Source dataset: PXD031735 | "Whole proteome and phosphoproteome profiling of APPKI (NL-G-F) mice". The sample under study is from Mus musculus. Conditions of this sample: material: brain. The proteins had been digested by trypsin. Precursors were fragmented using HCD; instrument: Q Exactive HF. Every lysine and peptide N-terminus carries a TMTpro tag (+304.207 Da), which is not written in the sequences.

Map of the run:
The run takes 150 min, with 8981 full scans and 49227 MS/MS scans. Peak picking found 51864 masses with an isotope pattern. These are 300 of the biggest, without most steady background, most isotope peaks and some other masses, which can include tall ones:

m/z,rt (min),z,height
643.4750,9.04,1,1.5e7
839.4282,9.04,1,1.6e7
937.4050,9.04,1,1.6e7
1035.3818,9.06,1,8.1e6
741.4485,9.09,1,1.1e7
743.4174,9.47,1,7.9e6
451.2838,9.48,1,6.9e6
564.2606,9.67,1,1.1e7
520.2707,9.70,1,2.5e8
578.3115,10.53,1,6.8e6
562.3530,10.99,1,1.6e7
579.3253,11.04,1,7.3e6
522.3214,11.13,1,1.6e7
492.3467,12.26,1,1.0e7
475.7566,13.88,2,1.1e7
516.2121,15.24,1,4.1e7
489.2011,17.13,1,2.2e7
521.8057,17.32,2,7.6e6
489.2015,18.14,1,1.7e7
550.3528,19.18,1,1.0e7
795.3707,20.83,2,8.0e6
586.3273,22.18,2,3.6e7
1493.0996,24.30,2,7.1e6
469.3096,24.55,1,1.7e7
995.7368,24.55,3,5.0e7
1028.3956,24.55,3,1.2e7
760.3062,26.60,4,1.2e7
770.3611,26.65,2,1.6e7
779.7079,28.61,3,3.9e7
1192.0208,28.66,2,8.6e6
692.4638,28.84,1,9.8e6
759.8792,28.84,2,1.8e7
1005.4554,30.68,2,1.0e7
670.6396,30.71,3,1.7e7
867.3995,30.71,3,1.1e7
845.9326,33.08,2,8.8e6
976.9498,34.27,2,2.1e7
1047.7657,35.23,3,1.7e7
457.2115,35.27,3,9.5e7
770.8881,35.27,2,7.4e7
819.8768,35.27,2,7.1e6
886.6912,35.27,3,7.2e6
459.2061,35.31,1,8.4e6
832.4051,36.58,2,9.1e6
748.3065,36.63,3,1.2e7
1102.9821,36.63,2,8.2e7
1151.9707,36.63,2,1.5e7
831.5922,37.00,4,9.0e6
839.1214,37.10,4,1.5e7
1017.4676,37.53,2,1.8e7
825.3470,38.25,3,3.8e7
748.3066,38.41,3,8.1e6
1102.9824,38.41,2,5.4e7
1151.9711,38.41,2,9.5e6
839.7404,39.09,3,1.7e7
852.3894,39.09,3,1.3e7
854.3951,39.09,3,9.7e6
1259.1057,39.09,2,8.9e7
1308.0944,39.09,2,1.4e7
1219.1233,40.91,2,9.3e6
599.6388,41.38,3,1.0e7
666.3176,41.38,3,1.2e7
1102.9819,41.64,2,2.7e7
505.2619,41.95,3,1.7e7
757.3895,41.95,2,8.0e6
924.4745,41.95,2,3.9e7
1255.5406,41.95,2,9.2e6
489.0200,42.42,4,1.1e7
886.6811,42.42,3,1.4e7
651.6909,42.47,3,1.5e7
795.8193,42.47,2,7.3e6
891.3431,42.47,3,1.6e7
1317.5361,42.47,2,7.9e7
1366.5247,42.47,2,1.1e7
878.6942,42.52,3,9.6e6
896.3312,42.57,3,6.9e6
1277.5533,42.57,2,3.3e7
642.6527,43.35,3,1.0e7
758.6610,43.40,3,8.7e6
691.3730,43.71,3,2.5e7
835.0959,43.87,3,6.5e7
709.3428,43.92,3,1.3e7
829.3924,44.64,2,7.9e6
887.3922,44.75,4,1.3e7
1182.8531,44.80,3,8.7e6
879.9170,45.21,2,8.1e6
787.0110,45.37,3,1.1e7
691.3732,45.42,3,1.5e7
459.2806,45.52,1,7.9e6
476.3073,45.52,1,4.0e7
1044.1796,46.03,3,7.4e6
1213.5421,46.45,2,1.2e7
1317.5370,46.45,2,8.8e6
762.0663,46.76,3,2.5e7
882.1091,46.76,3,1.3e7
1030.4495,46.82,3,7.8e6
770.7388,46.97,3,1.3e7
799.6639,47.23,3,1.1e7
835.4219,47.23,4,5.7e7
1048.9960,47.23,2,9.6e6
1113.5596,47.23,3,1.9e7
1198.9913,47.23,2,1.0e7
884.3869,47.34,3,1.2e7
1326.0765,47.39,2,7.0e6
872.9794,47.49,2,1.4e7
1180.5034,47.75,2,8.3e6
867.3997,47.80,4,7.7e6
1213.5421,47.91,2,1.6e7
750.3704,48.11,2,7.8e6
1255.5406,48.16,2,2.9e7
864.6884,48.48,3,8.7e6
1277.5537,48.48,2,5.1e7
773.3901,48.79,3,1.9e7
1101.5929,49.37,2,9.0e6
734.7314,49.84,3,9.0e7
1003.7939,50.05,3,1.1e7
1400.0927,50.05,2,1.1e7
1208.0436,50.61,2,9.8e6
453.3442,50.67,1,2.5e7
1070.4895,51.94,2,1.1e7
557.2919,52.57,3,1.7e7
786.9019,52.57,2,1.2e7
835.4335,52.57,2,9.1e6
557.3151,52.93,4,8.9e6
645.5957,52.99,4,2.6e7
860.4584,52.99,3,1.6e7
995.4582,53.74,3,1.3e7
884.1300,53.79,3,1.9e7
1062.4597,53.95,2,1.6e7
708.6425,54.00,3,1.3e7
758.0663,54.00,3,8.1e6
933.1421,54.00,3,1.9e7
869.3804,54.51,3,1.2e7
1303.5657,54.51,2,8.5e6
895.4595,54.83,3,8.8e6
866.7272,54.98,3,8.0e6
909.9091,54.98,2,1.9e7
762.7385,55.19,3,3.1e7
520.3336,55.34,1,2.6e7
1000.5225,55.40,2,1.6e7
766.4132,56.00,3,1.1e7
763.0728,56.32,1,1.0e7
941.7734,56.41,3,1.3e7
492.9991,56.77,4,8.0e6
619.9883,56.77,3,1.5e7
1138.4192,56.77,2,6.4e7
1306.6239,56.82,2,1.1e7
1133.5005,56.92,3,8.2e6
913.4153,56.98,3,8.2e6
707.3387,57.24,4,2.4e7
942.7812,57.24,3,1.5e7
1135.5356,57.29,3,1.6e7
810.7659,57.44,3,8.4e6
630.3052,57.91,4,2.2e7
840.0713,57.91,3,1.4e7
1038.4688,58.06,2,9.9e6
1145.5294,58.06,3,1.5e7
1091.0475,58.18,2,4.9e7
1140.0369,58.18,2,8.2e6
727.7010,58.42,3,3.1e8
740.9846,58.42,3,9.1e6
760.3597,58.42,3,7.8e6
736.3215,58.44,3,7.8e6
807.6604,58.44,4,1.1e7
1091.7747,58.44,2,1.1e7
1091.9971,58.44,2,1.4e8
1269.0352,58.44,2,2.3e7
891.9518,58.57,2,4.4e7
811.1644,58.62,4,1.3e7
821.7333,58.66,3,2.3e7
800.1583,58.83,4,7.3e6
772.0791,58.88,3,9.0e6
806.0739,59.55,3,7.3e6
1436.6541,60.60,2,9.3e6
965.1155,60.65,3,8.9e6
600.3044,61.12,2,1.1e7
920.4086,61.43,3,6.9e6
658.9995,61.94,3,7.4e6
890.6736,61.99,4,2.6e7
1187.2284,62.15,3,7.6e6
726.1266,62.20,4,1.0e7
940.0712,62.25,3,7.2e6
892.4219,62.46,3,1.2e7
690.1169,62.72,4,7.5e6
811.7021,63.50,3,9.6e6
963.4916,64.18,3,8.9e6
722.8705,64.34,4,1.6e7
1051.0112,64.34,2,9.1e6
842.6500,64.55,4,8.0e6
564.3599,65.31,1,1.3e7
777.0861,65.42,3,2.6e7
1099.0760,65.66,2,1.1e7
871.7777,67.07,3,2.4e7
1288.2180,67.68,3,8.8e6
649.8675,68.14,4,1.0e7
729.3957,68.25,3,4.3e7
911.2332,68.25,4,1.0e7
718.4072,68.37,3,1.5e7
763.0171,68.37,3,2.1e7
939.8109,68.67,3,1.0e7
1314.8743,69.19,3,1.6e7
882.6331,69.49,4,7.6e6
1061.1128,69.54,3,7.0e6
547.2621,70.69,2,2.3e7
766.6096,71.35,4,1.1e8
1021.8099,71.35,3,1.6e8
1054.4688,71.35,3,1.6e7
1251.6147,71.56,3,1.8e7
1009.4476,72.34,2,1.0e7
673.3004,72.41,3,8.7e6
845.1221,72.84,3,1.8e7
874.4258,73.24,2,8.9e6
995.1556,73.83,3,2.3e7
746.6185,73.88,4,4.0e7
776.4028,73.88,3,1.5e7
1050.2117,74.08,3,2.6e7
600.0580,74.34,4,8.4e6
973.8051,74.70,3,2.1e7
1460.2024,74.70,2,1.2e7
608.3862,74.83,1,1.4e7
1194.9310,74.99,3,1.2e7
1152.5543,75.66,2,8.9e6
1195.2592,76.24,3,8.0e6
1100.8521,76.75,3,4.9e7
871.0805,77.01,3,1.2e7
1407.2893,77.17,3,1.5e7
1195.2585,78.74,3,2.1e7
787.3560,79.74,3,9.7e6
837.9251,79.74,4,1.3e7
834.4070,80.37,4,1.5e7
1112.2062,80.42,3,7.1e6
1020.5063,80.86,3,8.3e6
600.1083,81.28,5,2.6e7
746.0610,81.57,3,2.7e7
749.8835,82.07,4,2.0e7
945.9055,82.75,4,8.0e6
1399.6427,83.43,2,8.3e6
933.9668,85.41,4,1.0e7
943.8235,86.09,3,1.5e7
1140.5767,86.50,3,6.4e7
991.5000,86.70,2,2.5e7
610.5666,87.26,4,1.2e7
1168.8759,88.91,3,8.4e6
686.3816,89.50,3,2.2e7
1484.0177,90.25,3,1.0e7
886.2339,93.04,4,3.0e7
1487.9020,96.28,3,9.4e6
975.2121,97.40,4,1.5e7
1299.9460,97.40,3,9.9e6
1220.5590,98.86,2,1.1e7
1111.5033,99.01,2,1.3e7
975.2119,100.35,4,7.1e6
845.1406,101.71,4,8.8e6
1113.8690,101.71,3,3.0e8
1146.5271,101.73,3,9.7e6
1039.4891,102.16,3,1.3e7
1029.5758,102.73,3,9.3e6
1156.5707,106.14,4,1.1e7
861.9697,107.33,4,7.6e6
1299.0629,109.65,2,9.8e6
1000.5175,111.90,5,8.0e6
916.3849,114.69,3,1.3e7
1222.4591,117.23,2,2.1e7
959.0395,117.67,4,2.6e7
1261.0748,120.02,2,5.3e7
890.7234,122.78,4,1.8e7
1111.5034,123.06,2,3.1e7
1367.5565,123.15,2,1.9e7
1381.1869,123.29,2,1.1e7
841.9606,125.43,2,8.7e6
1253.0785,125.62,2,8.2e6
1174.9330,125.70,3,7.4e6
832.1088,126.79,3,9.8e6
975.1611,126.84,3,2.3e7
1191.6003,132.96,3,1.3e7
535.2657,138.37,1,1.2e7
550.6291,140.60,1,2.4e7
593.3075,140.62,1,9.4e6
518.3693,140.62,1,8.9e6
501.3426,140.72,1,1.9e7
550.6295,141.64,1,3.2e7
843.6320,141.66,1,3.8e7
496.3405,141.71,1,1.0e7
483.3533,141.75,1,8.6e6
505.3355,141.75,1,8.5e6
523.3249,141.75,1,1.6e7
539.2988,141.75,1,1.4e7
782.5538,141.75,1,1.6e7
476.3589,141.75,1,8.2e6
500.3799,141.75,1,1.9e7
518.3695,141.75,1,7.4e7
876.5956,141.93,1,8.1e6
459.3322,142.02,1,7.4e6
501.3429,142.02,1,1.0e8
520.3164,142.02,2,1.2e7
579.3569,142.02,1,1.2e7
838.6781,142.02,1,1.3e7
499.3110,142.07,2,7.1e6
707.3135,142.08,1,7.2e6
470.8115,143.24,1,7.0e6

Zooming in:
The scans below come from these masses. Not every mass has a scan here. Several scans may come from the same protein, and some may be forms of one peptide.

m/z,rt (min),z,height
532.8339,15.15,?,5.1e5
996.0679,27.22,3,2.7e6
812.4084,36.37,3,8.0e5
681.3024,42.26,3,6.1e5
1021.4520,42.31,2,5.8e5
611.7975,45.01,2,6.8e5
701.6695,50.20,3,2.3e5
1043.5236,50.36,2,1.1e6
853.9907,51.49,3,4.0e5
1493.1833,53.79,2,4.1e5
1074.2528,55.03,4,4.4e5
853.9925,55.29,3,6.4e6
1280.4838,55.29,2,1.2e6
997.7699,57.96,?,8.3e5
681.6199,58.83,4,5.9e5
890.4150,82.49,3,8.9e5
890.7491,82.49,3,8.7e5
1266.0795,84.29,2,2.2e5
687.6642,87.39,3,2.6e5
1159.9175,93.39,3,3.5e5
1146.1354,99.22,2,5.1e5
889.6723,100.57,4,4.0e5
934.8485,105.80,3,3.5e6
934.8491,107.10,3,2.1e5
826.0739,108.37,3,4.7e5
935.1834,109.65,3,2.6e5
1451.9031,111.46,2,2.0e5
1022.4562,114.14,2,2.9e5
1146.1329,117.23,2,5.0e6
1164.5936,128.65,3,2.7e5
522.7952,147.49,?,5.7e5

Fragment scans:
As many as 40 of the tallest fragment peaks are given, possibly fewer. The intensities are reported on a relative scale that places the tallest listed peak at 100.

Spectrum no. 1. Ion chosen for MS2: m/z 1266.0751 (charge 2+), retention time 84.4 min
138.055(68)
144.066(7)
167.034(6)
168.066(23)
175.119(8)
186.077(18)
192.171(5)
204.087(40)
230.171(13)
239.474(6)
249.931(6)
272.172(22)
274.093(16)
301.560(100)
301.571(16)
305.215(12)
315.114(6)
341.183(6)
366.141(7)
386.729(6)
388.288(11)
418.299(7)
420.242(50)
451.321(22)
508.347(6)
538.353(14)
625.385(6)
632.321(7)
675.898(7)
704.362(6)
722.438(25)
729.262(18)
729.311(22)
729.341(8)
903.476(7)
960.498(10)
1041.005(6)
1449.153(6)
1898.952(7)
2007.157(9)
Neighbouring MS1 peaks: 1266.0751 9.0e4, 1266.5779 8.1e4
Peptide matches: {"DPDSALGIS[Phospho]DGETS[Phospho]PSSK": "low", "DPDSALGISDGET[Phospho]S[Phospho]PSSK": "very low", "DPDSALGIS[Phospho]DGET[Phospho]SPSSK": "very low"}
The site of the modification is ambiguous.
Assigned peaks (first sequence):
- y1 +K, 451.32
- y2 +S, 538.35
- y3 +S, 625.39
- y4 +P, 722.44
- b1 +D, 420.24
- b3 +PD, 632.32
- b6 +SAL, 903.48
- b7 +G, 960.50
- intact tag, 305.22

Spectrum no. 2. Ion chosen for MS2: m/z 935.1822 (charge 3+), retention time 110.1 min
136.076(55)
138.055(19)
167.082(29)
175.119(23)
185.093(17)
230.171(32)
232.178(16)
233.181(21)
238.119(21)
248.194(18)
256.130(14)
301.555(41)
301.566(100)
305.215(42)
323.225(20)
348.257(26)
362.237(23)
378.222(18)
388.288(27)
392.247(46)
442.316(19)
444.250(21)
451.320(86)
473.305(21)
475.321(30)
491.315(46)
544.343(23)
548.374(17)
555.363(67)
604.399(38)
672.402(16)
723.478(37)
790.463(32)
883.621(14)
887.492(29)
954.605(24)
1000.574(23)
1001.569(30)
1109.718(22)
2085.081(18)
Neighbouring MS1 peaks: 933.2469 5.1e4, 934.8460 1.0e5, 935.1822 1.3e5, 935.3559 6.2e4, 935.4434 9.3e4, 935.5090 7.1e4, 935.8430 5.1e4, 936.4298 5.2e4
Peptide matches: {"GIS[Phospho]QTNLITTVT[Phospho]PEKK as its M+1 isotope": "low", "GIS[Phospho]QTNLIT[Phospho]TVTPEKK as its M+1 isotope": "very low", "GIS[Phospho]QTNLITT[Phospho]VTPEKK as its M+1 isotope": "very low", "GISQT[Phospho]NLITTVT[Phospho]PEKK as its M+1 isotope": "very low"}
The site of the modification is ambiguous.
Assigned peaks (first sequence):
- y1 +K, 451.32
- y2 +K, 883.62
- y2++, 442.32
- y4 +PE, 1109.72
- y4++, 555.36
- b1 +G, 362.24
- b2 +I, 475.32
- b3-H3PO4, 544.34
- b4-H3PO4, 672.40
- b6-H3PO4, 887.49
- b7-H3PO4, 1000.57
- intact tag, 305.22
- b7-H3PO4 13C, 1001.57

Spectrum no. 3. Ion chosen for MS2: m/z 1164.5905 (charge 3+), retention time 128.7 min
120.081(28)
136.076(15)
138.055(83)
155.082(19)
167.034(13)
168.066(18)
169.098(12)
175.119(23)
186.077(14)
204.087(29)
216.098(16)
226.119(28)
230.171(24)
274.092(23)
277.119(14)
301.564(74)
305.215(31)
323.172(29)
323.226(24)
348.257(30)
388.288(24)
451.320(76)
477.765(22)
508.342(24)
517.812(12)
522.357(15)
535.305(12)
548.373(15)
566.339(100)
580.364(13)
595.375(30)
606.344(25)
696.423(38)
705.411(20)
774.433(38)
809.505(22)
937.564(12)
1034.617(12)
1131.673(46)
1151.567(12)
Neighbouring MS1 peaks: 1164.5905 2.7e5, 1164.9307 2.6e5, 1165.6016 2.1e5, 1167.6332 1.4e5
Peptide matches: {"TEAVS[Phospho]PTVSQLSAVFENSEPPGALTSGK": "high"}
Assigned peaks:
- y1 +K, 451.32
- y2 +G, 508.34
- y3 +S, 595.38
- y4 +T, 696.42
- y5 +L, 809.51
- y7 +GA, 937.56
- y8 +P, 1034.62
- y8++, 517.81
- y9 +P, 1131.67
- y9++, 566.34
- b2 +TE, 535.31
- b3 +A, 606.34
- b4 +V, 705.41
- b5-H3PO4, 774.43
- b8-H2O, 1151.57
- internal PG, 155.08
- internal SQ, 216.10
- internal PGA, 226.12
- internal FE, 277.12
- internal PPGA, 323.17
- imm F, 120.08
- intact tag, 305.22

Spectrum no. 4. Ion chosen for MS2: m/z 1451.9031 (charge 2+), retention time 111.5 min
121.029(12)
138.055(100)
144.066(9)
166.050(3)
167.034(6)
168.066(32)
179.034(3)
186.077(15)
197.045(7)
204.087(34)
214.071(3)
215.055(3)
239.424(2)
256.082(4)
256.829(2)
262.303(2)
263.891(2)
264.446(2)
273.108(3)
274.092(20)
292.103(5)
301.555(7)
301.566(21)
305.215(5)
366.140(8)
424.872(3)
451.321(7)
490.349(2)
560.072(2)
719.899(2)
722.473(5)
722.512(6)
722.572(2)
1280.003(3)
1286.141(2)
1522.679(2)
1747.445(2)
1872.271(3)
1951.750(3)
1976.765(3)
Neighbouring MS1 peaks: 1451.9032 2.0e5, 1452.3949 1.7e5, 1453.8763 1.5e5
Peptide matches: no peptide assigned

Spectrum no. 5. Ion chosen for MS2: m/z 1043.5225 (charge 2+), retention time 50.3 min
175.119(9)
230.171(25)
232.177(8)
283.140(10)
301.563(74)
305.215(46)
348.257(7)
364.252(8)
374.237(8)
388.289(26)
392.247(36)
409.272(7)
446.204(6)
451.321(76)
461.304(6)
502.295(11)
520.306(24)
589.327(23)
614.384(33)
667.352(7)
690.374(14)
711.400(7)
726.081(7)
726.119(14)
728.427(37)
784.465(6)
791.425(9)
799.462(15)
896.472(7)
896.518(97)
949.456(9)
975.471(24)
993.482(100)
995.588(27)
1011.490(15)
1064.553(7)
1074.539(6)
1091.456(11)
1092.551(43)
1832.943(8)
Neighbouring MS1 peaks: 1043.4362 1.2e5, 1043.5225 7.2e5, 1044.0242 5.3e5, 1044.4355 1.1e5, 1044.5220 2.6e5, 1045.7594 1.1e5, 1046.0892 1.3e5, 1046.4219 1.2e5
Peptide matches: {"SQS[Phospho]TTSDVPANYK": "moderate", "SQST[Phospho]TSDVPANYK": "very low", "SQSTTS[Phospho]DVPANYK": "very low", "SQSTT[Phospho]SDVPANYK": "very low"}
The site of the modification is ambiguous.
Assigned peaks (first sequence):
- y1 +K, 451.32
- y2 +Y, 614.38
- y3 +N, 728.43
- y4 +A, 799.46
- y5 +P, 896.52
- y6 +V, 995.59
- b1 +S, 392.25
- b2 +Q, 520.31
- b7, 1091.46
- y3-NH3, 711.40
- b2-H2O, 502.30
- b3-H3PO4, 589.33
- b4-H3PO4, 690.37
- b5-H3PO4, 791.43
- b7-H3PO4, 993.48
- b8-H3PO4, 1092.55
- a1, 364.25
- internal PAN, 283.14
- internal PANY, 446.20
- intact tag, 305.22

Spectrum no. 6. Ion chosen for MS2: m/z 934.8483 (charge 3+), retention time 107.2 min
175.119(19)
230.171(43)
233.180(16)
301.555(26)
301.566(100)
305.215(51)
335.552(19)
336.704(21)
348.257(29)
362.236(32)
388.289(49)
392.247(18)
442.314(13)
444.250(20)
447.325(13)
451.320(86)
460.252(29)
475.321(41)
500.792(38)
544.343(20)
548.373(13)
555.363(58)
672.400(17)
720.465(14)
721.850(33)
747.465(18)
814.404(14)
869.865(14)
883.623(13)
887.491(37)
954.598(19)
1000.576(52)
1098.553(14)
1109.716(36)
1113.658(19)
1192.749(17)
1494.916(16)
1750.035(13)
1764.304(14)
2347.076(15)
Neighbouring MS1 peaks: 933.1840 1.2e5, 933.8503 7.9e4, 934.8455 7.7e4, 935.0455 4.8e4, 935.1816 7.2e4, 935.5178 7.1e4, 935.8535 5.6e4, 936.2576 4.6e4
Peptide matches: {"GIS[Phospho]QTNLITTVT[Phospho]PEKK": "moderate", "GISQT[Phospho]NLITTVT[Phospho]PEKK": "very low"}
The site of the modification is ambiguous.
Assigned peaks (first sequence):
- y1 +K, 451.32
- y2 +K, 883.62
- y2++, 442.31
- y4 +PE, 1109.72
- y4++, 555.36
- b1 +G, 362.24
- b2 +I, 475.32
- b7, 1098.55
- y5-H3PO4, 1192.75
- y8-H3PO4++, 747.47
- b3-H3PO4, 544.34
- b4-H3PO4, 672.40
- b6-H3PO4, 887.49
- b7-H3PO4, 1000.58
- b8-H3PO4, 1113.66
- a2, 447.33
- intact tag, 305.22

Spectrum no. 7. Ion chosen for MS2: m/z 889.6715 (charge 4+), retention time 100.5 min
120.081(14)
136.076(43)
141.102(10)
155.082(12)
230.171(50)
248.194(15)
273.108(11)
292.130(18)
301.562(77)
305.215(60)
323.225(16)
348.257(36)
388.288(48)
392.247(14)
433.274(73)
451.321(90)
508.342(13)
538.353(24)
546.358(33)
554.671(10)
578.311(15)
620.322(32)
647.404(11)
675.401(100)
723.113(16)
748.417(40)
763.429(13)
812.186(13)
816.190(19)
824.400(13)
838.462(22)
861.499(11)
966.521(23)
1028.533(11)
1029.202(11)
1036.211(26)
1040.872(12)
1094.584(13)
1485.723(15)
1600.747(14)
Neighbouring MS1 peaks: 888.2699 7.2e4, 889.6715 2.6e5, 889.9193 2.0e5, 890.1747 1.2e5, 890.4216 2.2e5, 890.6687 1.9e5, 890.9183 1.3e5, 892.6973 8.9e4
Peptide matches: {"QLEYQQFEDDKLS[Phospho]QRSS[Phospho]S[Phospho]SK": "very low", "QLEYQQFEDDKLSQRS[Phospho]S[Phospho]S[Phospho]SK": "very low", "QLEYQQFEDDKLS[Phospho]QRS[Phospho]SS[Phospho]SK": "very low", "QLEYQQFEDDKLS[Phospho]QRS[Phospho]S[Phospho]SSK": "very low"}
The site of the modification is ambiguous.
Assigned peaks (first sequence):
- y1 +K, 451.32
- y2 +S, 538.35
- b1 +Q, 433.27
- b2 +L, 546.36
- b3 +E, 675.40
- b4 +Y, 838.46
- b5 +Q, 966.52
- b6 +Q, 1094.58
- b9 +FED, 1485.72
- b10 +D, 1600.75
- a3, 647.40
- internal YQ, 292.13
- imm F, 120.08
- imm Y, 136.08
- intact tag, 305.22

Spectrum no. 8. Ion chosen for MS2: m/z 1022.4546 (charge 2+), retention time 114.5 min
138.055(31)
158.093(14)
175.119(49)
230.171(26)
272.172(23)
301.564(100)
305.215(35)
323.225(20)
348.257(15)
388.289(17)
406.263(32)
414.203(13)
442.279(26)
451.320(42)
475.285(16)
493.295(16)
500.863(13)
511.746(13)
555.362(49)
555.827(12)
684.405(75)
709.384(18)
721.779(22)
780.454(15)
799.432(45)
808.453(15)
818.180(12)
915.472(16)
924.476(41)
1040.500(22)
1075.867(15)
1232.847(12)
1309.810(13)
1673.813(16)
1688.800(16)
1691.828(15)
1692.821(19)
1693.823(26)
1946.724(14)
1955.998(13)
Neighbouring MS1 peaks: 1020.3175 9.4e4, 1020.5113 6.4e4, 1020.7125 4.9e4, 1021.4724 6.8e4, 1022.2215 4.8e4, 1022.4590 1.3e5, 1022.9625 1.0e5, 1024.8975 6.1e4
Peptide matches: {"TSFS[Phospho]VGS[Phospho]DDELGPIR": "high", "TS[Phospho]FSVGS[Phospho]DDELGPIR": "very low"}
The site of the modification is ambiguous.
Assigned peaks (first sequence):
- y1 +R, 175.12
- y4 +GPI, 442.28
- y5 +L, 555.36
- y6 +E, 684.41
- y7 +D, 799.43
- b1 +T, 406.26
- b2 +S, 493.30
- y1-NH3, 158.09
- y10-H3PO4, 1040.50
- b2-H2O, 475.29
- b4-H3PO4, 709.38
- b5-H3PO4, 808.45
- intact tag, 305.22

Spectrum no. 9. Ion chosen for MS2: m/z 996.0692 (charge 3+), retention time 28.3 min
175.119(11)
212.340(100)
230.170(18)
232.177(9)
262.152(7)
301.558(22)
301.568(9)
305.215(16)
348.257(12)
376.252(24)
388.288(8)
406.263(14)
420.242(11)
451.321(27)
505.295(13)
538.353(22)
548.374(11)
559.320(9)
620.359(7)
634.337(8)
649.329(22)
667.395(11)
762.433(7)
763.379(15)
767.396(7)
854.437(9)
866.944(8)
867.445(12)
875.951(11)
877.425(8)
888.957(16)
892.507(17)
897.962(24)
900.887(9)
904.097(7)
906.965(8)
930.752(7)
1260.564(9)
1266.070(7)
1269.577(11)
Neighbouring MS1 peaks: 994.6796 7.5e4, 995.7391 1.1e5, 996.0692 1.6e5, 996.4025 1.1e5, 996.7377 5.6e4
Peptide matches: none found

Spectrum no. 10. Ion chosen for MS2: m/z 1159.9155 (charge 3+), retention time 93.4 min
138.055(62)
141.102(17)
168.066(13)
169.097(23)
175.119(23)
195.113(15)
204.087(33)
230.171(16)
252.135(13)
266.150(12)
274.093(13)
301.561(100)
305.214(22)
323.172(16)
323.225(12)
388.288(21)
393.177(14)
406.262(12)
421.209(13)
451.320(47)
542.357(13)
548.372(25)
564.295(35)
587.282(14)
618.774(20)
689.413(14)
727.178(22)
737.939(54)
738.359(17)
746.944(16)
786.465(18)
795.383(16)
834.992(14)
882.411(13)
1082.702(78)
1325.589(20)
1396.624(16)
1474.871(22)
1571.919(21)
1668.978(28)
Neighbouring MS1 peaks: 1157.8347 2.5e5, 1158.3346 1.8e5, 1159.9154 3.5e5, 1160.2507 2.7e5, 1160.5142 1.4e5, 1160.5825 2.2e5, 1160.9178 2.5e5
Peptide matches: {"SGDSSGSGSGGGGAAPAFPPPPES[Phospho]PPALRPK": "high"}
Assigned peaks:
- y1 +K, 451.32
- y2 +P, 548.37
- y7, 1082.70
- b3 +SGD, 564.30
- b5 +SS, 738.36
- b6 +G, 795.38
- b7 +S, 882.41
- b14, 1325.59
- b15 +A, 1396.62
- y10-H3PO4++, 689.41
- y11-H3PO4, 1474.87
- y11-H3PO4++, 737.94
- y12-H3PO4, 1571.92
- y12-H3PO4++, 786.47
- y13-H3PO4, 1668.98
- y13-H3PO4++, 834.99
- internal AP-CO, 141.10
- internal AP, 169.10
- internal PP, 195.11
- internal PPA, 266.15
- internal PPPE, 421.21
- intact tag, 305.21

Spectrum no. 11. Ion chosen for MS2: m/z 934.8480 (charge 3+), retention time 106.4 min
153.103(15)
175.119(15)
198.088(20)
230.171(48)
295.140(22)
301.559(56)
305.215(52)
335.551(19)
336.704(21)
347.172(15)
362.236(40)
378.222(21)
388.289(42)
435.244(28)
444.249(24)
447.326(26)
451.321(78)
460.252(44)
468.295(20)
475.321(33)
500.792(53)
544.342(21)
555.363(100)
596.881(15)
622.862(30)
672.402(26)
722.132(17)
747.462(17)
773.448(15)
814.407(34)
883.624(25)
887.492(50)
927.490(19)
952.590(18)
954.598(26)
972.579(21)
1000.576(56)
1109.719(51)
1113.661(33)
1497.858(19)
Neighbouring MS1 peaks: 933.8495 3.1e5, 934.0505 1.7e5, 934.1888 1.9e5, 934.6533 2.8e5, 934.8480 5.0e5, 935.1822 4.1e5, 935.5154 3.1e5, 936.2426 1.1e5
Peptide matches: {"GIS[Phospho]QTNLITTVT[Phospho]PEKK": "moderate", "GISQT[Phospho]NLITTVT[Phospho]PEKK": "very low"}
The site of the modification is ambiguous.
Assigned peaks (first sequence):
- y1 +K, 451.32
- y2 +K, 883.62
- y4 +PE, 1109.72
- y4++, 555.36
- b1 +G, 362.24
- b2 +I, 475.32
- y5-H3PO4++, 596.88
- y8-H3PO4++, 747.46
- b3-H3PO4, 544.34
- b4-H3PO4, 672.40
- b5-H3PO4, 773.45
- b6-H3PO4, 887.49
- b7-H3PO4, 1000.58
- b8-H3PO4, 1113.66
- a2, 447.33
- intact tag, 305.22

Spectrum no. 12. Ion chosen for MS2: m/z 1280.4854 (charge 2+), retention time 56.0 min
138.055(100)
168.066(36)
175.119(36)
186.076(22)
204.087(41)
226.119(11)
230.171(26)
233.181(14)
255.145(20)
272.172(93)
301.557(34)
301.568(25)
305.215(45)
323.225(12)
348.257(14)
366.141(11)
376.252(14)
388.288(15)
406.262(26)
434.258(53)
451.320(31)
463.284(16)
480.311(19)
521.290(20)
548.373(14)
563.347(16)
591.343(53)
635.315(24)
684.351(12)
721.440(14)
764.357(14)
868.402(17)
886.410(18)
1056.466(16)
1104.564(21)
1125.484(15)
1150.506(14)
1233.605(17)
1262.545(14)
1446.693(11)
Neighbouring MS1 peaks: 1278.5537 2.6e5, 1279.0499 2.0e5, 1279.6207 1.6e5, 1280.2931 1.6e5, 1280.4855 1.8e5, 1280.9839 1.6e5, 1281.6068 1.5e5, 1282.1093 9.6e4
Peptide matches: {"ESYSDS[Phospho]M[Oxidation]HS[Phospho]YEEFSEPR": "high", "ESYS[Phospho]DSM[Oxidation]HS[Phospho]YEEFSEPR": "very low"}
The site of the modification is ambiguous.
Assigned peaks (first sequence):
- y1 +R, 175.12
- y2 +P, 272.17
- y5 +FSE, 635.32
- y6 +E, 764.36
- y8 +YE, 1056.47
- b1 +E, 434.26
- b2 +S, 521.29
- b3 +Y, 684.35
- b5 +SD, 886.41
- y2-NH3, 255.15
- y9-H3PO4, 1125.48
- y10-H3PO4, 1262.55
- b5-H2O, 868.40
- a1, 406.26
- intact tag, 305.22

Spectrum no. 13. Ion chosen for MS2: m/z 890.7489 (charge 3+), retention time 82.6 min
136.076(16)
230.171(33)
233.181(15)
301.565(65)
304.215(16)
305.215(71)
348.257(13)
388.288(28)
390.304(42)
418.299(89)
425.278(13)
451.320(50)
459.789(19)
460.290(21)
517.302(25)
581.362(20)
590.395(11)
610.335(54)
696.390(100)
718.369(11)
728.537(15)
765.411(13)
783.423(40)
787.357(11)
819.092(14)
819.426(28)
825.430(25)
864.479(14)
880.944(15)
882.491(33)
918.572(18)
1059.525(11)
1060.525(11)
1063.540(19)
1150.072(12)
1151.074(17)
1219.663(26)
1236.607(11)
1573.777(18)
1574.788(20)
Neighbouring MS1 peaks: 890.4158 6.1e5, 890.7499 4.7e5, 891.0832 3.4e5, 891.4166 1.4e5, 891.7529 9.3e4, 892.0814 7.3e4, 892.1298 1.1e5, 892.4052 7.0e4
Peptide matches: {"LYDSVSS[Phospho]TDGEDS[Phospho]LERK as its M+1 isotope": "moderate", "LYDSVS[Phospho]STDGEDS[Phospho]LERK as its M+1 isotope": "very low"}
The site of the modification is ambiguous.
Assigned peaks (first sequence):
- y1 +K, 451.32
- y2++ +R, 304.22
- y4++ +LE, 425.28
- b1 +L, 418.30
- b2 +Y, 581.36
- b3 +D, 696.39
- b4 +S, 783.42
- b5 +V, 882.49
- y2-NH3, 590.40
- y5-H3PO4, 918.57
- y5-H3PO4++, 459.79
- y6-H3PO4++, 517.30
- y8-H3PO4, 1219.66
- y8-H3PO4++, 610.34
- y10-H3PO4++, 718.37
- b4-H2O, 765.41
- b5-H2O, 864.48
- a1, 390.30
- imm Y, 136.08
- intact tag, 305.22
- y5-H3PO4++ 13C, 460.29

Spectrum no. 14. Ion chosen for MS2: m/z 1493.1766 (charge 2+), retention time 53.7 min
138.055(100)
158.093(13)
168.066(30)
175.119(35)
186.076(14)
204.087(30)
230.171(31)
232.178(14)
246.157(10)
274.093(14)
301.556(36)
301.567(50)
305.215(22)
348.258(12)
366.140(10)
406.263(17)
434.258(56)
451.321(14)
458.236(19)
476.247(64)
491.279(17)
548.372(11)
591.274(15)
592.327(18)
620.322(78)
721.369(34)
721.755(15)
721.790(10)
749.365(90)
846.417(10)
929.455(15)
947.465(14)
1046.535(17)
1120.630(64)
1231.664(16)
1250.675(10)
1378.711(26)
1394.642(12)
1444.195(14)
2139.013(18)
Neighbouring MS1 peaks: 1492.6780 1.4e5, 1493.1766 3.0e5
Peptide matches: {"EGEEPTVYS[Phospho]DDEEPKDETAR as its M+1 isotope": "high", "EGEEPTVY[Phospho]SDDEEPKDETAR as its M+1 isotope": "very low"}
The site of the modification is ambiguous.
Assigned peaks (first sequence):
- y1 +R, 175.12
- y2 +A, 246.16
- y4 +ET, 476.25
- y5 +D, 591.27
- y7 +PK, 1120.63
- y9 +EE, 1378.71
- b1 +E, 434.26
- b2 +G, 491.28
- b3 +E, 620.32
- b4 +E, 749.37
- b5 +P, 846.42
- b6 +T, 947.47
- b7 +V, 1046.54
- y1-NH3, 158.09
- y4-H2O, 458.24
- y8-H2O, 1231.66
- b6-H2O, 929.46
- a1, 406.26
- a3, 592.33
- a4, 721.37
- intact tag, 305.22

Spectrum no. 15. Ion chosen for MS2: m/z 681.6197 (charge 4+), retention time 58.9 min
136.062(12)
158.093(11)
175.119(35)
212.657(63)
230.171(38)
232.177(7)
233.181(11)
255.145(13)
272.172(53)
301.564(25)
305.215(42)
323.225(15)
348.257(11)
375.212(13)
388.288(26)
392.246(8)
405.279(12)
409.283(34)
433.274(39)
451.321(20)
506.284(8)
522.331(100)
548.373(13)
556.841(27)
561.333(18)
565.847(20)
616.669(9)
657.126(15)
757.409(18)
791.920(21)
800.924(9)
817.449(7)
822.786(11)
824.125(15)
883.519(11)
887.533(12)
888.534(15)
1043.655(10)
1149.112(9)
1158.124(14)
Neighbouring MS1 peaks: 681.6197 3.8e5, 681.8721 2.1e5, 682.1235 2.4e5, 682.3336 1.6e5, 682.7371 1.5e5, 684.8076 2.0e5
Peptide matches: {"QQSSSSKGDS[Phospho]PELKPR": "moderate", "QQS[Phospho]SSSKGDSPELKPR": "very low"}
The site of the modification is ambiguous.
Assigned peaks (first sequence):
- y1 +R, 175.12
- y2 +P, 272.17
- y4++ +LK, 409.28
- y6 +PE, 1043.66
- y6++, 522.33
- b1 +Q, 433.27
- b2 +Q, 561.33
- b9++, 757.41
- y1-NH3, 158.09
- y2-NH3, 255.15
- y7-H3PO4++, 556.84
- b10-H3PO4++, 791.92
- a1, 405.28
- parent-H3PO4++++, 657.13
- intact tag, 305.22

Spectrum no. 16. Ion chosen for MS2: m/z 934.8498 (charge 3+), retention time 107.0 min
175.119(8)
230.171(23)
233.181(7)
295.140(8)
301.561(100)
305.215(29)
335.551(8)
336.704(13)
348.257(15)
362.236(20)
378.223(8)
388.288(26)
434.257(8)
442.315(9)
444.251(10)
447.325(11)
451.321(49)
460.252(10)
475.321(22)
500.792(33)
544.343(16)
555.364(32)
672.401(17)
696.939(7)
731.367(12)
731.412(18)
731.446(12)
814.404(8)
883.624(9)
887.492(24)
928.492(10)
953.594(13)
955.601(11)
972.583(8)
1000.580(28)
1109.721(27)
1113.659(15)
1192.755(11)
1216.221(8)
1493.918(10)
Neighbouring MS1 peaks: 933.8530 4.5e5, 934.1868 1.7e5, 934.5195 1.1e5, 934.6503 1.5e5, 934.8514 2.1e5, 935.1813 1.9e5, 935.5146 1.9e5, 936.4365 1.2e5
Peptide matches: {"GIS[Phospho]QTNLITTVT[Phospho]PEKK": "high"}
Assigned peaks:
- y1 +K, 451.32
- y2 +K, 883.62
- y2++, 442.32
- y4 +PE, 1109.72
- y4++, 555.36
- b1 +G, 362.24
- b2 +I, 475.32
- y5-H3PO4, 1192.76
- y7-H3PO4++, 696.94
- y8-H3PO4, 1493.92
- b3-H3PO4, 544.34
- b4-H3PO4, 672.40
- b6-H3PO4, 887.49
- b7-H3PO4, 1000.58
- b8-H3PO4, 1113.66
- a2, 447.33
- intact tag, 305.22

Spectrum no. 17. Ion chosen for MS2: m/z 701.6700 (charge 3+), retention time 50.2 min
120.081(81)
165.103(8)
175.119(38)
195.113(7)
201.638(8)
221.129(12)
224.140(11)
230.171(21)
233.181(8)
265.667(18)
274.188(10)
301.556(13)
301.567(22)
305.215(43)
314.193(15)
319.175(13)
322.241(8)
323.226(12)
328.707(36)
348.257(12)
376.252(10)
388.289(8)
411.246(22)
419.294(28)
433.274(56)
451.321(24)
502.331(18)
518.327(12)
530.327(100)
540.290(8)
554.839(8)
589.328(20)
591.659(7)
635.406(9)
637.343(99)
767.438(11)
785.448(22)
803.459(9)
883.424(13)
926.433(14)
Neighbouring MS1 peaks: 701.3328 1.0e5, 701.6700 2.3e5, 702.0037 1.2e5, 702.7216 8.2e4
Peptide matches: {"QSS[Phospho]LTFQSSDPEHVR as its M+1 isotope": "low", "QS[Phospho]SLTFQSSDPEHVR as its M+1 isotope": "very low"}
The site of the modification is ambiguous.
Assigned peaks (first sequence):
- y1 +R, 175.12
- y2 +V, 274.19
- y3 +H, 411.25
- y4 +E, 540.29
- y5 +P, 637.34
- y5++, 319.18
- y8 +SSD, 926.43
- b1 +Q, 433.27
- b3-H3PO4, 589.33
- b5-H3PO4, 803.46
- b5-H2O, 883.42
- imm F, 120.08
- intact tag, 305.22

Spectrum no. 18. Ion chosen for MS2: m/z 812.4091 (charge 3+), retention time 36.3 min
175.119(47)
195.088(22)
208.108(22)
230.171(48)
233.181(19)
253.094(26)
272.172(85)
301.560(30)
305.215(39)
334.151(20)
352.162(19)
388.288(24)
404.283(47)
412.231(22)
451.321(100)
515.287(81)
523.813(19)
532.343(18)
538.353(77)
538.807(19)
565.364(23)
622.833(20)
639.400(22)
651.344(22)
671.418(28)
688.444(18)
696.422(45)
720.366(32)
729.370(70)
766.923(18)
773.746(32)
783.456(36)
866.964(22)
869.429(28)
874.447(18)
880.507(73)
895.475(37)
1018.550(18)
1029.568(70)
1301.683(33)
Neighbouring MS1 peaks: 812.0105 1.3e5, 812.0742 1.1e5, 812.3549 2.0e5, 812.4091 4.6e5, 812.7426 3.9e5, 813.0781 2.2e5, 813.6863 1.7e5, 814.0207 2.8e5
Peptide matches: {"VQRPEDASGGSS[Phospho]PSGTSK": "high", "VQRPEDASGGS[Phospho]SPSGTSK": "very low"}
The site of the modification is ambiguous.
Assigned peaks (first sequence):
- y1 +K, 451.32
- y2 +S, 538.35
- y3 +T, 639.40
- y4 +G, 696.42
- y5 +S, 783.46
- y6 +P, 880.51
- b1 +V, 404.28
- b2 +Q, 532.34
- b3 +R, 688.44
- b6 +PED, 1029.57
- b6++, 515.29
- b9++ +ASG, 622.83
- b10 +G, 1301.68
- b10++, 651.34
- b3-NH3, 671.42
- b12-H3PO4++, 729.37
- intact tag, 305.22

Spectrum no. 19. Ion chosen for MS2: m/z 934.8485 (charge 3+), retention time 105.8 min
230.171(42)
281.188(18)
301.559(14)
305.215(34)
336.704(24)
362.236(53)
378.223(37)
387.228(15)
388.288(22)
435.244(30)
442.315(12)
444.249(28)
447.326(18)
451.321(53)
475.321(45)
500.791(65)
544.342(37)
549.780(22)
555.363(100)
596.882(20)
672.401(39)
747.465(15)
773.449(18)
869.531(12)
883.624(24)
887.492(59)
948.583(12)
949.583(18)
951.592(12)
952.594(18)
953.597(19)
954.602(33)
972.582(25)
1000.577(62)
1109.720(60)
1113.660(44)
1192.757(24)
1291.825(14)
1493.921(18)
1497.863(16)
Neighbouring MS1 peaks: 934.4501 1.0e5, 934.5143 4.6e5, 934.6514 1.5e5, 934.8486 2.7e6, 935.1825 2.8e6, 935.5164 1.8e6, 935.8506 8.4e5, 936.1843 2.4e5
The same precursor as scan 16. Recurring here: that scan's b1, b2, y1, y2, y2++, y4 and y4++.
Peptide matches: {"GIS[Phospho]QTNLITTVT[Phospho]PEKK": "high", "GISQT[Phospho]NLITTVT[Phospho]PEKK": "very low"}
The site of the modification is ambiguous.
Assigned peaks (first sequence):
- y1 +K, 451.32
- y2 +K, 883.62
- y2++, 442.32
- y4 +PE, 1109.72
- y4++, 555.36
- b1 +G, 362.24
- b2 +I, 475.32
- y5-H3PO4, 1192.76
- y5-H3PO4++, 596.88
- y6-H3PO4, 1291.83
- y8-H3PO4, 1493.92
- y8-H3PO4++, 747.47
- b3-H3PO4, 544.34
- b4-H3PO4, 672.40
- b5-H3PO4, 773.45
- b6-H3PO4, 887.49
- b7-H3PO4, 1000.58
- b8-H3PO4, 1113.66
- a2, 447.33
- intact tag, 305.22

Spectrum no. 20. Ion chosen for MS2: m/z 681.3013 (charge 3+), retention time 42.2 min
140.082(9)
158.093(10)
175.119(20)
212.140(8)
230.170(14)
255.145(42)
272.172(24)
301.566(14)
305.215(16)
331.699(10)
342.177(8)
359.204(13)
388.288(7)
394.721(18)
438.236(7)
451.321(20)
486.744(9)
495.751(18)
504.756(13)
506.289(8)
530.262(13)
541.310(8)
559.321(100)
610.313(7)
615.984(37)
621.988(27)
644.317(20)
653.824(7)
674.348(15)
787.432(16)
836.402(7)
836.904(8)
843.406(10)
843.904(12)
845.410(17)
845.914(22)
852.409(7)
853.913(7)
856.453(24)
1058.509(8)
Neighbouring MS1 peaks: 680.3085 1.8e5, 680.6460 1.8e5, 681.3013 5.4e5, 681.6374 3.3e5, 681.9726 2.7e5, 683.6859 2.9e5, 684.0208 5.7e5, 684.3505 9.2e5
Peptide matches: {"SNRGS[Phospho]SDS[Phospho]LDSLSPR": "very high"}
Assigned peaks:
- y1 +R, 175.12
- y2 +P, 272.17
- y3 +S, 359.20
- y5 +SL, 559.32
- y6 +D, 674.35
- y7 +L, 787.43
- b2 +SN, 506.29
- b3++ +R, 331.70
- y1-NH3, 158.09
- y2-NH3, 255.15
- y3-NH3, 342.18
- y5-H2O, 541.31
- y8-H3PO4, 856.45
- y10-H3PO4, 1058.51
- b5-H3PO4++, 394.72
- b6-H3PO4++, 438.24
- b7-H3PO4++, 495.75
- intact tag, 305.22

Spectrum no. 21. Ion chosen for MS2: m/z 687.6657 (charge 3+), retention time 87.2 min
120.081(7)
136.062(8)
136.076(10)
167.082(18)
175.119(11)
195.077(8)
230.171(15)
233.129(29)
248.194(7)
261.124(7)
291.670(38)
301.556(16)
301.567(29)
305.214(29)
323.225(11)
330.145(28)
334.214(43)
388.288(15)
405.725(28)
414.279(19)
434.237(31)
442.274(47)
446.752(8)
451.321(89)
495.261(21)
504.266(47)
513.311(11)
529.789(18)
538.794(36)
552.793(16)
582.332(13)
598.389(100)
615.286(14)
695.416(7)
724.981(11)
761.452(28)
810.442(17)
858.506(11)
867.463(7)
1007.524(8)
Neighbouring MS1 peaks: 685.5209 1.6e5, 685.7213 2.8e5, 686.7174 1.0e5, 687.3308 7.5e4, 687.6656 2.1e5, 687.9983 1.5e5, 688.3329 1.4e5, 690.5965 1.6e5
Peptide matches: {"HAS[Phospho]LDGAS[Phospho]PYFK": "very high"}
Assigned peaks:
- y1 +K, 451.32
- y2 +F, 598.39
- y3 +Y, 761.45
- y4 +P, 858.51
- b1 +H, 442.27
- b2 +A, 513.31
- b3-H3PO4, 582.33
- b3-H3PO4++, 291.67
- b4-H3PO4, 695.42
- b5-H3PO4, 810.44
- b5-H3PO4++, 405.73
- b6-H3PO4, 867.46
- b6-H3PO4++, 434.24
- a1, 414.28
- internal PY-CO, 233.13
- internal PY, 261.12
- imm F, 120.08
- imm Y, 136.08
- intact tag, 305.21

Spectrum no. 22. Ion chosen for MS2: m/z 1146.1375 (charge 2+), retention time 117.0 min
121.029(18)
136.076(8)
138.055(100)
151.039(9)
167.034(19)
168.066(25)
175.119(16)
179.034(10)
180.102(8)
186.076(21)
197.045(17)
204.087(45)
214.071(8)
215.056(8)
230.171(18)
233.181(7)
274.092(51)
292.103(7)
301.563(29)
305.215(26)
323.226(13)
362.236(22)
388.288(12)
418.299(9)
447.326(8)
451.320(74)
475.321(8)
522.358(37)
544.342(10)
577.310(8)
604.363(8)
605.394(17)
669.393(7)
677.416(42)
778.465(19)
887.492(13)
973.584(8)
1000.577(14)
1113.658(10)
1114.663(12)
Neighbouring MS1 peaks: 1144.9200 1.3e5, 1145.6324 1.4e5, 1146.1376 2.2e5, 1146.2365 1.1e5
Peptide matches: {"GIS[Phospho]QTNLITTVTPEK as its M+1 isotope": "high", "GISQT[Phospho]NLITTVTPEK as its M+1 isotope": "very low"}
The site of the modification is ambiguous.
Assigned peaks (first sequence):
- y1 +K, 451.32
- y3 +PE, 677.42
- y4 +T, 778.47
- b1 +G, 362.24
- b2 +I, 475.32
- b3-H3PO4, 544.34
- b6-H3PO4, 887.49
- b7-H3PO4, 1000.58
- b8-H3PO4, 1113.66
- a2, 447.33
- intact tag, 305.22
- b8-H3PO4 13C, 1114.66

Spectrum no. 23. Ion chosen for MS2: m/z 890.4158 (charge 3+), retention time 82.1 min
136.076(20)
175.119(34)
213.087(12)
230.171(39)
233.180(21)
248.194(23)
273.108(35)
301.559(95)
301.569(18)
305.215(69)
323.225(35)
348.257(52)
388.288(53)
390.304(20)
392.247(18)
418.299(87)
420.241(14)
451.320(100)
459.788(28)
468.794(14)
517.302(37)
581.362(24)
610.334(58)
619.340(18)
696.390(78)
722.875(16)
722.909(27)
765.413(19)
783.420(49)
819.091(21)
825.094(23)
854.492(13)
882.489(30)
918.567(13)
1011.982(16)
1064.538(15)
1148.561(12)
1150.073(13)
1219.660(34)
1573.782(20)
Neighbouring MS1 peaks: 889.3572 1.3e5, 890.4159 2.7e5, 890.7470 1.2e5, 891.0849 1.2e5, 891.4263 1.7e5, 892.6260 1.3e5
Peptide matches: {"LYDSVS[Phospho]STDGEDS[Phospho]LERK": "low", "LYDSVSS[Phospho]TDGEDS[Phospho]LERK": "very low", "LYDSVSST[Phospho]DGEDS[Phospho]LERK": "very low"}
The site of the modification is ambiguous.
Assigned peaks (first sequence):
- y1 +K, 451.32
- b1 +L, 418.30
- b2 +Y, 581.36
- b3 +D, 696.39
- b4 +S, 783.42
- b5 +V, 882.49
- y5-H3PO4, 918.57
- y5-H3PO4++, 459.79
- y6-H3PO4++, 517.30
- y8-H3PO4, 1219.66
- y8-H3PO4++, 610.33
- b4-H2O, 765.41
- a1, 390.30
- a5, 854.49
- imm Y, 136.08
- intact tag, 305.22

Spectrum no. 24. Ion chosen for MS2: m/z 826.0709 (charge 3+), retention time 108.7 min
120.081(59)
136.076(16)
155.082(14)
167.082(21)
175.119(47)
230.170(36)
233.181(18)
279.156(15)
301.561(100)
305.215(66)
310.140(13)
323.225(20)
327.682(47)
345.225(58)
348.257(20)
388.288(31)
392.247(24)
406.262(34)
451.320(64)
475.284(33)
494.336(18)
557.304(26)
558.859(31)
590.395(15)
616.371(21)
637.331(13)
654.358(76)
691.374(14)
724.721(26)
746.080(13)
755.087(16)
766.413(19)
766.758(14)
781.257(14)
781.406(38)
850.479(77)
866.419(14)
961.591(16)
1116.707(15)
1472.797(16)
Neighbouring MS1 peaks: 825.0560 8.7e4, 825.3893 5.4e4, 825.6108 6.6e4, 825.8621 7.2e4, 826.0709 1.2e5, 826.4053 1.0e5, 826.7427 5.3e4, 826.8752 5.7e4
Peptide matches: {"TS[Phospho]FSVGS[Phospho]DDELGPIRK": "low", "TS[Phospho]FS[Phospho]VGSDDELGPIRK": "very low", "TSFS[Phospho]VGS[Phospho]DDELGPIRK": "very low"}
The site of the modification is ambiguous.
Assigned peaks (first sequence):
- y1 +K, 451.32
- y6++, 494.34
- y7 +E, 1116.71
- y7++, 558.86
- y8++ +D, 616.37
- b1 +T, 406.26
- y2-NH3, 590.40
- y11-H3PO4, 1472.80
- b2-H3PO4, 475.28
- imm F, 120.08
- intact tag, 305.22

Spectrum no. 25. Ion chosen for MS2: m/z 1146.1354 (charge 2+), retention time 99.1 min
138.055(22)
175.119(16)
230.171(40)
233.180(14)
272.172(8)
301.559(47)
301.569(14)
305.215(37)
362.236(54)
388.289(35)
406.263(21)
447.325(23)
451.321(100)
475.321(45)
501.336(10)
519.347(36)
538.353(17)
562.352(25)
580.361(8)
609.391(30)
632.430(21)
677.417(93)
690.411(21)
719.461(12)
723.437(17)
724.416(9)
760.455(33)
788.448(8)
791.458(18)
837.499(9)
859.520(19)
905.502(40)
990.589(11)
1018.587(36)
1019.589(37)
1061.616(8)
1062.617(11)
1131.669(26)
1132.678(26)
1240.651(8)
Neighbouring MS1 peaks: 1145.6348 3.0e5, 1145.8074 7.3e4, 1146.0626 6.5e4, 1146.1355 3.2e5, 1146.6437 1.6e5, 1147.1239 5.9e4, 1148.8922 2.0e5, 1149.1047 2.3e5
Peptide matches: {"GISQTNLITTVT[Phospho]PEK as its M+1 isotope": "very high"}
Assigned peaks:
- y1 +K, 451.32
- y2 +E, 580.36
- y3 +P, 677.42
- b1 +G, 362.24
- b2 +I, 475.32
- b3 +S, 562.35
- b4 +Q, 690.41
- b5 +T, 791.46
- b6 +N, 905.50
- b7 +L, 1018.59
- b8 +I, 1131.67
- y4-H3PO4, 760.46
- y5-H3PO4, 859.52
- y7-H3PO4, 1061.62
- a2, 447.33
- a7, 990.59
- intact tag, 305.22
- b7 13C, 1019.59
- y7-H3PO4 13C, 1062.62
- b8 13C, 1132.68

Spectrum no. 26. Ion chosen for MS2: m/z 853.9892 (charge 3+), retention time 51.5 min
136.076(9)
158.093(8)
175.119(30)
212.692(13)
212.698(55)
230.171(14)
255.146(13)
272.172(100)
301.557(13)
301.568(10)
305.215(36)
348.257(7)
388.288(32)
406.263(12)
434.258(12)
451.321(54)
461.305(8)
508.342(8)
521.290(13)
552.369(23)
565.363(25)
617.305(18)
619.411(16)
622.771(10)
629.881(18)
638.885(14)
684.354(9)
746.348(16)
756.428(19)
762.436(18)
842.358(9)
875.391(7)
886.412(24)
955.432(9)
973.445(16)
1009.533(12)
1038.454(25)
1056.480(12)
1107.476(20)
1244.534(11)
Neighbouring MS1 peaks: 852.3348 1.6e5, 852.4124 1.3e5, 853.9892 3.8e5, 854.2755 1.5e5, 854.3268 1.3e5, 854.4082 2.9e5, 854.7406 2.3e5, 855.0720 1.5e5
Same neutral mass as scan 12, at another charge, but 4 min earlier. A modification may sit on another residue here, which would move the fragments between the two sites. The peaks in common include that scan's b1, b2, b3, b5, y1 and y2.
Peptide matches: {"ESYSDSM[Oxidation]HS[Phospho]YEEFS[Phospho]EPR": "high", "ESYSDS[Phospho]M[Oxidation]HSYEEFS[Phospho]EPR": "very low"}
The site of the modification is ambiguous.
Assigned peaks (first sequence):
- y1 +R, 175.12
- y2 +P, 272.17
- b1 +E, 434.26
- b2 +S, 521.29
- b3 +Y, 684.35
- b5 +SD, 886.41
- b6 +S, 973.45
- y1-NH3, 158.09
- y2-NH3, 255.15
- y5-H3PO4, 617.31
- y6-H3PO4, 746.35
- y7-H3PO4, 875.39
- y8-H3PO4, 1038.45
- b6-H2O, 955.43
- b7-CH4SO, 1056.48
- a1, 406.26
- imm Y, 136.08
- intact tag, 305.22

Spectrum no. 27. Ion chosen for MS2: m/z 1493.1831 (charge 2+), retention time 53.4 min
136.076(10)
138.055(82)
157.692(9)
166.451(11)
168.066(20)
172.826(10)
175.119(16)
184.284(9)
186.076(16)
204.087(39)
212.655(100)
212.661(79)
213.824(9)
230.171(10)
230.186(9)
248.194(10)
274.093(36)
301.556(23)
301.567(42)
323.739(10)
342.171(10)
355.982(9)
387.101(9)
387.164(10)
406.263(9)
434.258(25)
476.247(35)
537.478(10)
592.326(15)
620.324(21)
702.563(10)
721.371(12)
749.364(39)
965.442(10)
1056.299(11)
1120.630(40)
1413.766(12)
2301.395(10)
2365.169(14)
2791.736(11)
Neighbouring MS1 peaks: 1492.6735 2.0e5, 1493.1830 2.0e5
Peptide matches: {"EGEEPT[Phospho]VYSDDEEPKDETAR as its M+1 isotope": "moderate", "EGEEPTVYS[Phospho]DDEEPKDETAR as its M+1 isotope": "very low", "EGEEPTVY[Phospho]SDDEEPKDETAR as its M+1 isotope": "very low"}
The site of the modification is ambiguous.
Assigned peaks (first sequence):
- y1 +R, 175.12
- y4 +ETA, 476.25
- y7 +PKD, 1120.63
- b1 +E, 434.26
- b3 +GE, 620.32
- b4 +E, 749.36
- a1, 406.26
- a3, 592.33
- a4, 721.37
- imm Y, 136.08

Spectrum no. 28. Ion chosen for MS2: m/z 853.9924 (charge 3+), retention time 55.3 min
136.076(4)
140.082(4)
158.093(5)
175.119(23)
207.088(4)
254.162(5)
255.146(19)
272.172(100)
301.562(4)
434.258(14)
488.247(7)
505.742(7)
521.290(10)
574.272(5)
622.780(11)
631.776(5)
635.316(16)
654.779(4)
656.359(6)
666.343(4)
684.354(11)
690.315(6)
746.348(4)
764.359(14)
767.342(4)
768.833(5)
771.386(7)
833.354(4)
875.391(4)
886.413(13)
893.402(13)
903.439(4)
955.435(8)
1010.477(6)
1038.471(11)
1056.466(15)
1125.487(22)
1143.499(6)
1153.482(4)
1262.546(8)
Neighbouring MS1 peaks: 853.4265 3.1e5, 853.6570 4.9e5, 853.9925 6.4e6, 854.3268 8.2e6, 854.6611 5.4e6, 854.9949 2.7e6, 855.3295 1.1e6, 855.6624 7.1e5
The same neutral mass as scan 12, in a different charge state. Recurring here: that scan's b2, b3, b5, y1, y2, y5, y6 and y8.
Peptide matches: {"ESYSDS[Phospho]M[Oxidation]HS[Phospho]YEEFSEPR": "very high"}
Assigned peaks:
- y1 +R, 175.12
- y2 +P, 272.17
- y4 +SE, 488.25
- y5 +F, 635.32
- y6 +E, 764.36
- y7 +E, 893.40
- y8 +Y, 1056.47
- b1 +E, 434.26
- b2 +S, 521.29
- b3 +Y, 684.35
- b4 +S, 771.39
- b5 +D, 886.41
- y1-NH3, 158.09
- y2-H2O, 254.16
- y2-NH3, 255.15
- y6-H2O, 746.35
- y7-H2O, 875.39
- y9-H3PO4, 1125.49
- y10-H3PO4, 1262.55
- y10-H3PO4++, 631.78
- b3-H2O, 666.34
- b6-H3PO4, 955.44
- a3, 656.36
- imm Y, 136.08

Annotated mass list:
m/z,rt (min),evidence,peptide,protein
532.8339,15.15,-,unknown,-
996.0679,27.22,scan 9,unknown,-
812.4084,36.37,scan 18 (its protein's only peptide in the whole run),VQRPEDASGGSS[Phospho]PSGTSK (site uncertain),Evl (rests on one peptide)
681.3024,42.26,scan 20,SNRGS[Phospho]SDS[Phospho]LDSLSPR,Ppp1r9a
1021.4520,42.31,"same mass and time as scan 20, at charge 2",SNRGS[Phospho]SDS[Phospho]LDSLSPR,Ppp1r9a
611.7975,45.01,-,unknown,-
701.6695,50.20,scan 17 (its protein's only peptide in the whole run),QSS[Phospho]LTFQSSDPEHVR as its M+1 isotope (site uncertain),Cobll1 (rests on one peptide)
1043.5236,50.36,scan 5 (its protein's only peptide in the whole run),SQS[Phospho]TTSDVPANYK (site uncertain),Tbc1d22b (rests on one peptide)
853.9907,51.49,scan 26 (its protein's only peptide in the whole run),ESYSDSM[Oxidation]HS[Phospho]YEEFS[Phospho]EPR (site uncertain),Unc13a (rests on one peptide)
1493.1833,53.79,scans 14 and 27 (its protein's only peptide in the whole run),EGEEPTVYS[Phospho]DDEEPKDETAR as its M+1 isotope (site uncertain),Pgrmc1 (rests on one peptide)
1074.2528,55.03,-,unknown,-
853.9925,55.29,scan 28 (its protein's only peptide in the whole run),ESYSDS[Phospho]M[Oxidation]HS[Phospho]YEEFSEPR,Unc13a (rests on one peptide)
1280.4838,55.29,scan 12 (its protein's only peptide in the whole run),ESYSDS[Phospho]M[Oxidation]HS[Phospho]YEEFSEPR (site uncertain),Unc13a (rests on one peptide)
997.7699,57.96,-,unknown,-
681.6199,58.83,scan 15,QQSSSSKGDS[Phospho]PELKPR (uncertain),"Dab2ip, if the peptide is right"
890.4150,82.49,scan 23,LYDSVS[Phospho]STDGEDS[Phospho]LERK (site uncertain),Ppp1r9a
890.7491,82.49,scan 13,LYDSVSS[Phospho]TDGEDS[Phospho]LERK as its M+1 isotope (site uncertain),Ppp1r9a
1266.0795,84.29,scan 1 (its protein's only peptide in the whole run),DPDSALGIS[Phospho]DGETS[Phospho]PSSK (site uncertain),Cobll1 (rests on one peptide)
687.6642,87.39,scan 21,HAS[Phospho]LDGAS[Phospho]PYFK,Cbarp
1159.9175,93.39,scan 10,SGDSSGSGSGGGGAAPAFPPPPES[Phospho]PPALRPK,Cbarp
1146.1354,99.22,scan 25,GISQTNLITTVT[Phospho]PEK as its M+1 isotope,Epb41l3
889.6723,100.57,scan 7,QLEYQQFEDDKLS[Phospho]QRSS[Phospho]S[Phospho]SK (site uncertain),Epb41l3
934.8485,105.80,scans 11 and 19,GIS[Phospho]QTNLITTVT[Phospho]PEKK (site uncertain),Epb41l3
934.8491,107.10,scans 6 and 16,GIS[Phospho]QTNLITTVT[Phospho]PEKK,Epb41l3
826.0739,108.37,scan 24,TS[Phospho]FSVGS[Phospho]DDELGPIRK (site uncertain),Arhgap35
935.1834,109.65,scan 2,GIS[Phospho]QTNLITTVT[Phospho]PEKK as its M+1 isotope (site uncertain),Epb41l3
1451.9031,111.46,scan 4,unknown,-
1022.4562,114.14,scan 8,TSFS[Phospho]VGS[Phospho]DDELGPIR (site uncertain),Arhgap35
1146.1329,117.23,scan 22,GIS[Phospho]QTNLITTVTPEK as its M+1 isotope (site uncertain),Epb41l3
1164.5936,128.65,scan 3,TEAVS[Phospho]PTVSQLSAVFENSEPPGALTSGK,Ppp1r9a
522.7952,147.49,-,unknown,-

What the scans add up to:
- Scans 1 and 17: 2 peptides of Cordon-bleu protein-like 1 (Cobll1, Q3UMF0). These scans cover residues 538-555 and 1213-1227 of its 1273 residues.
- Scans 2, 6, 7, 11, 16, 19, 22 and 25: 3 peptides of Band 4.1-like protein 3 (Epb41l3, Q9WV92). These scans cover residues 84-103 and 484-499 of its 929 residues.
- Scans 3, 13, 20 and 23: 3 peptides of Neurabin-1 (Ppp1r9a, H3BJD6). These scans cover residues 180-222 and 904-920 of its 1292 residues.
- Scans 8 and 24: 2 peptides of Rho GTPase-activating protein 35 (Arhgap35, Q91YM2). These scans cover residues 1173-1188 of its 1499 residues.
- Scans 10 and 21: 2 peptides of Voltage-dependent calcium channel beta subunit-associated regulatory protein (Cbarp, Q66L44). These scans cover residues 288-299 and 455-485 of its 698 residues.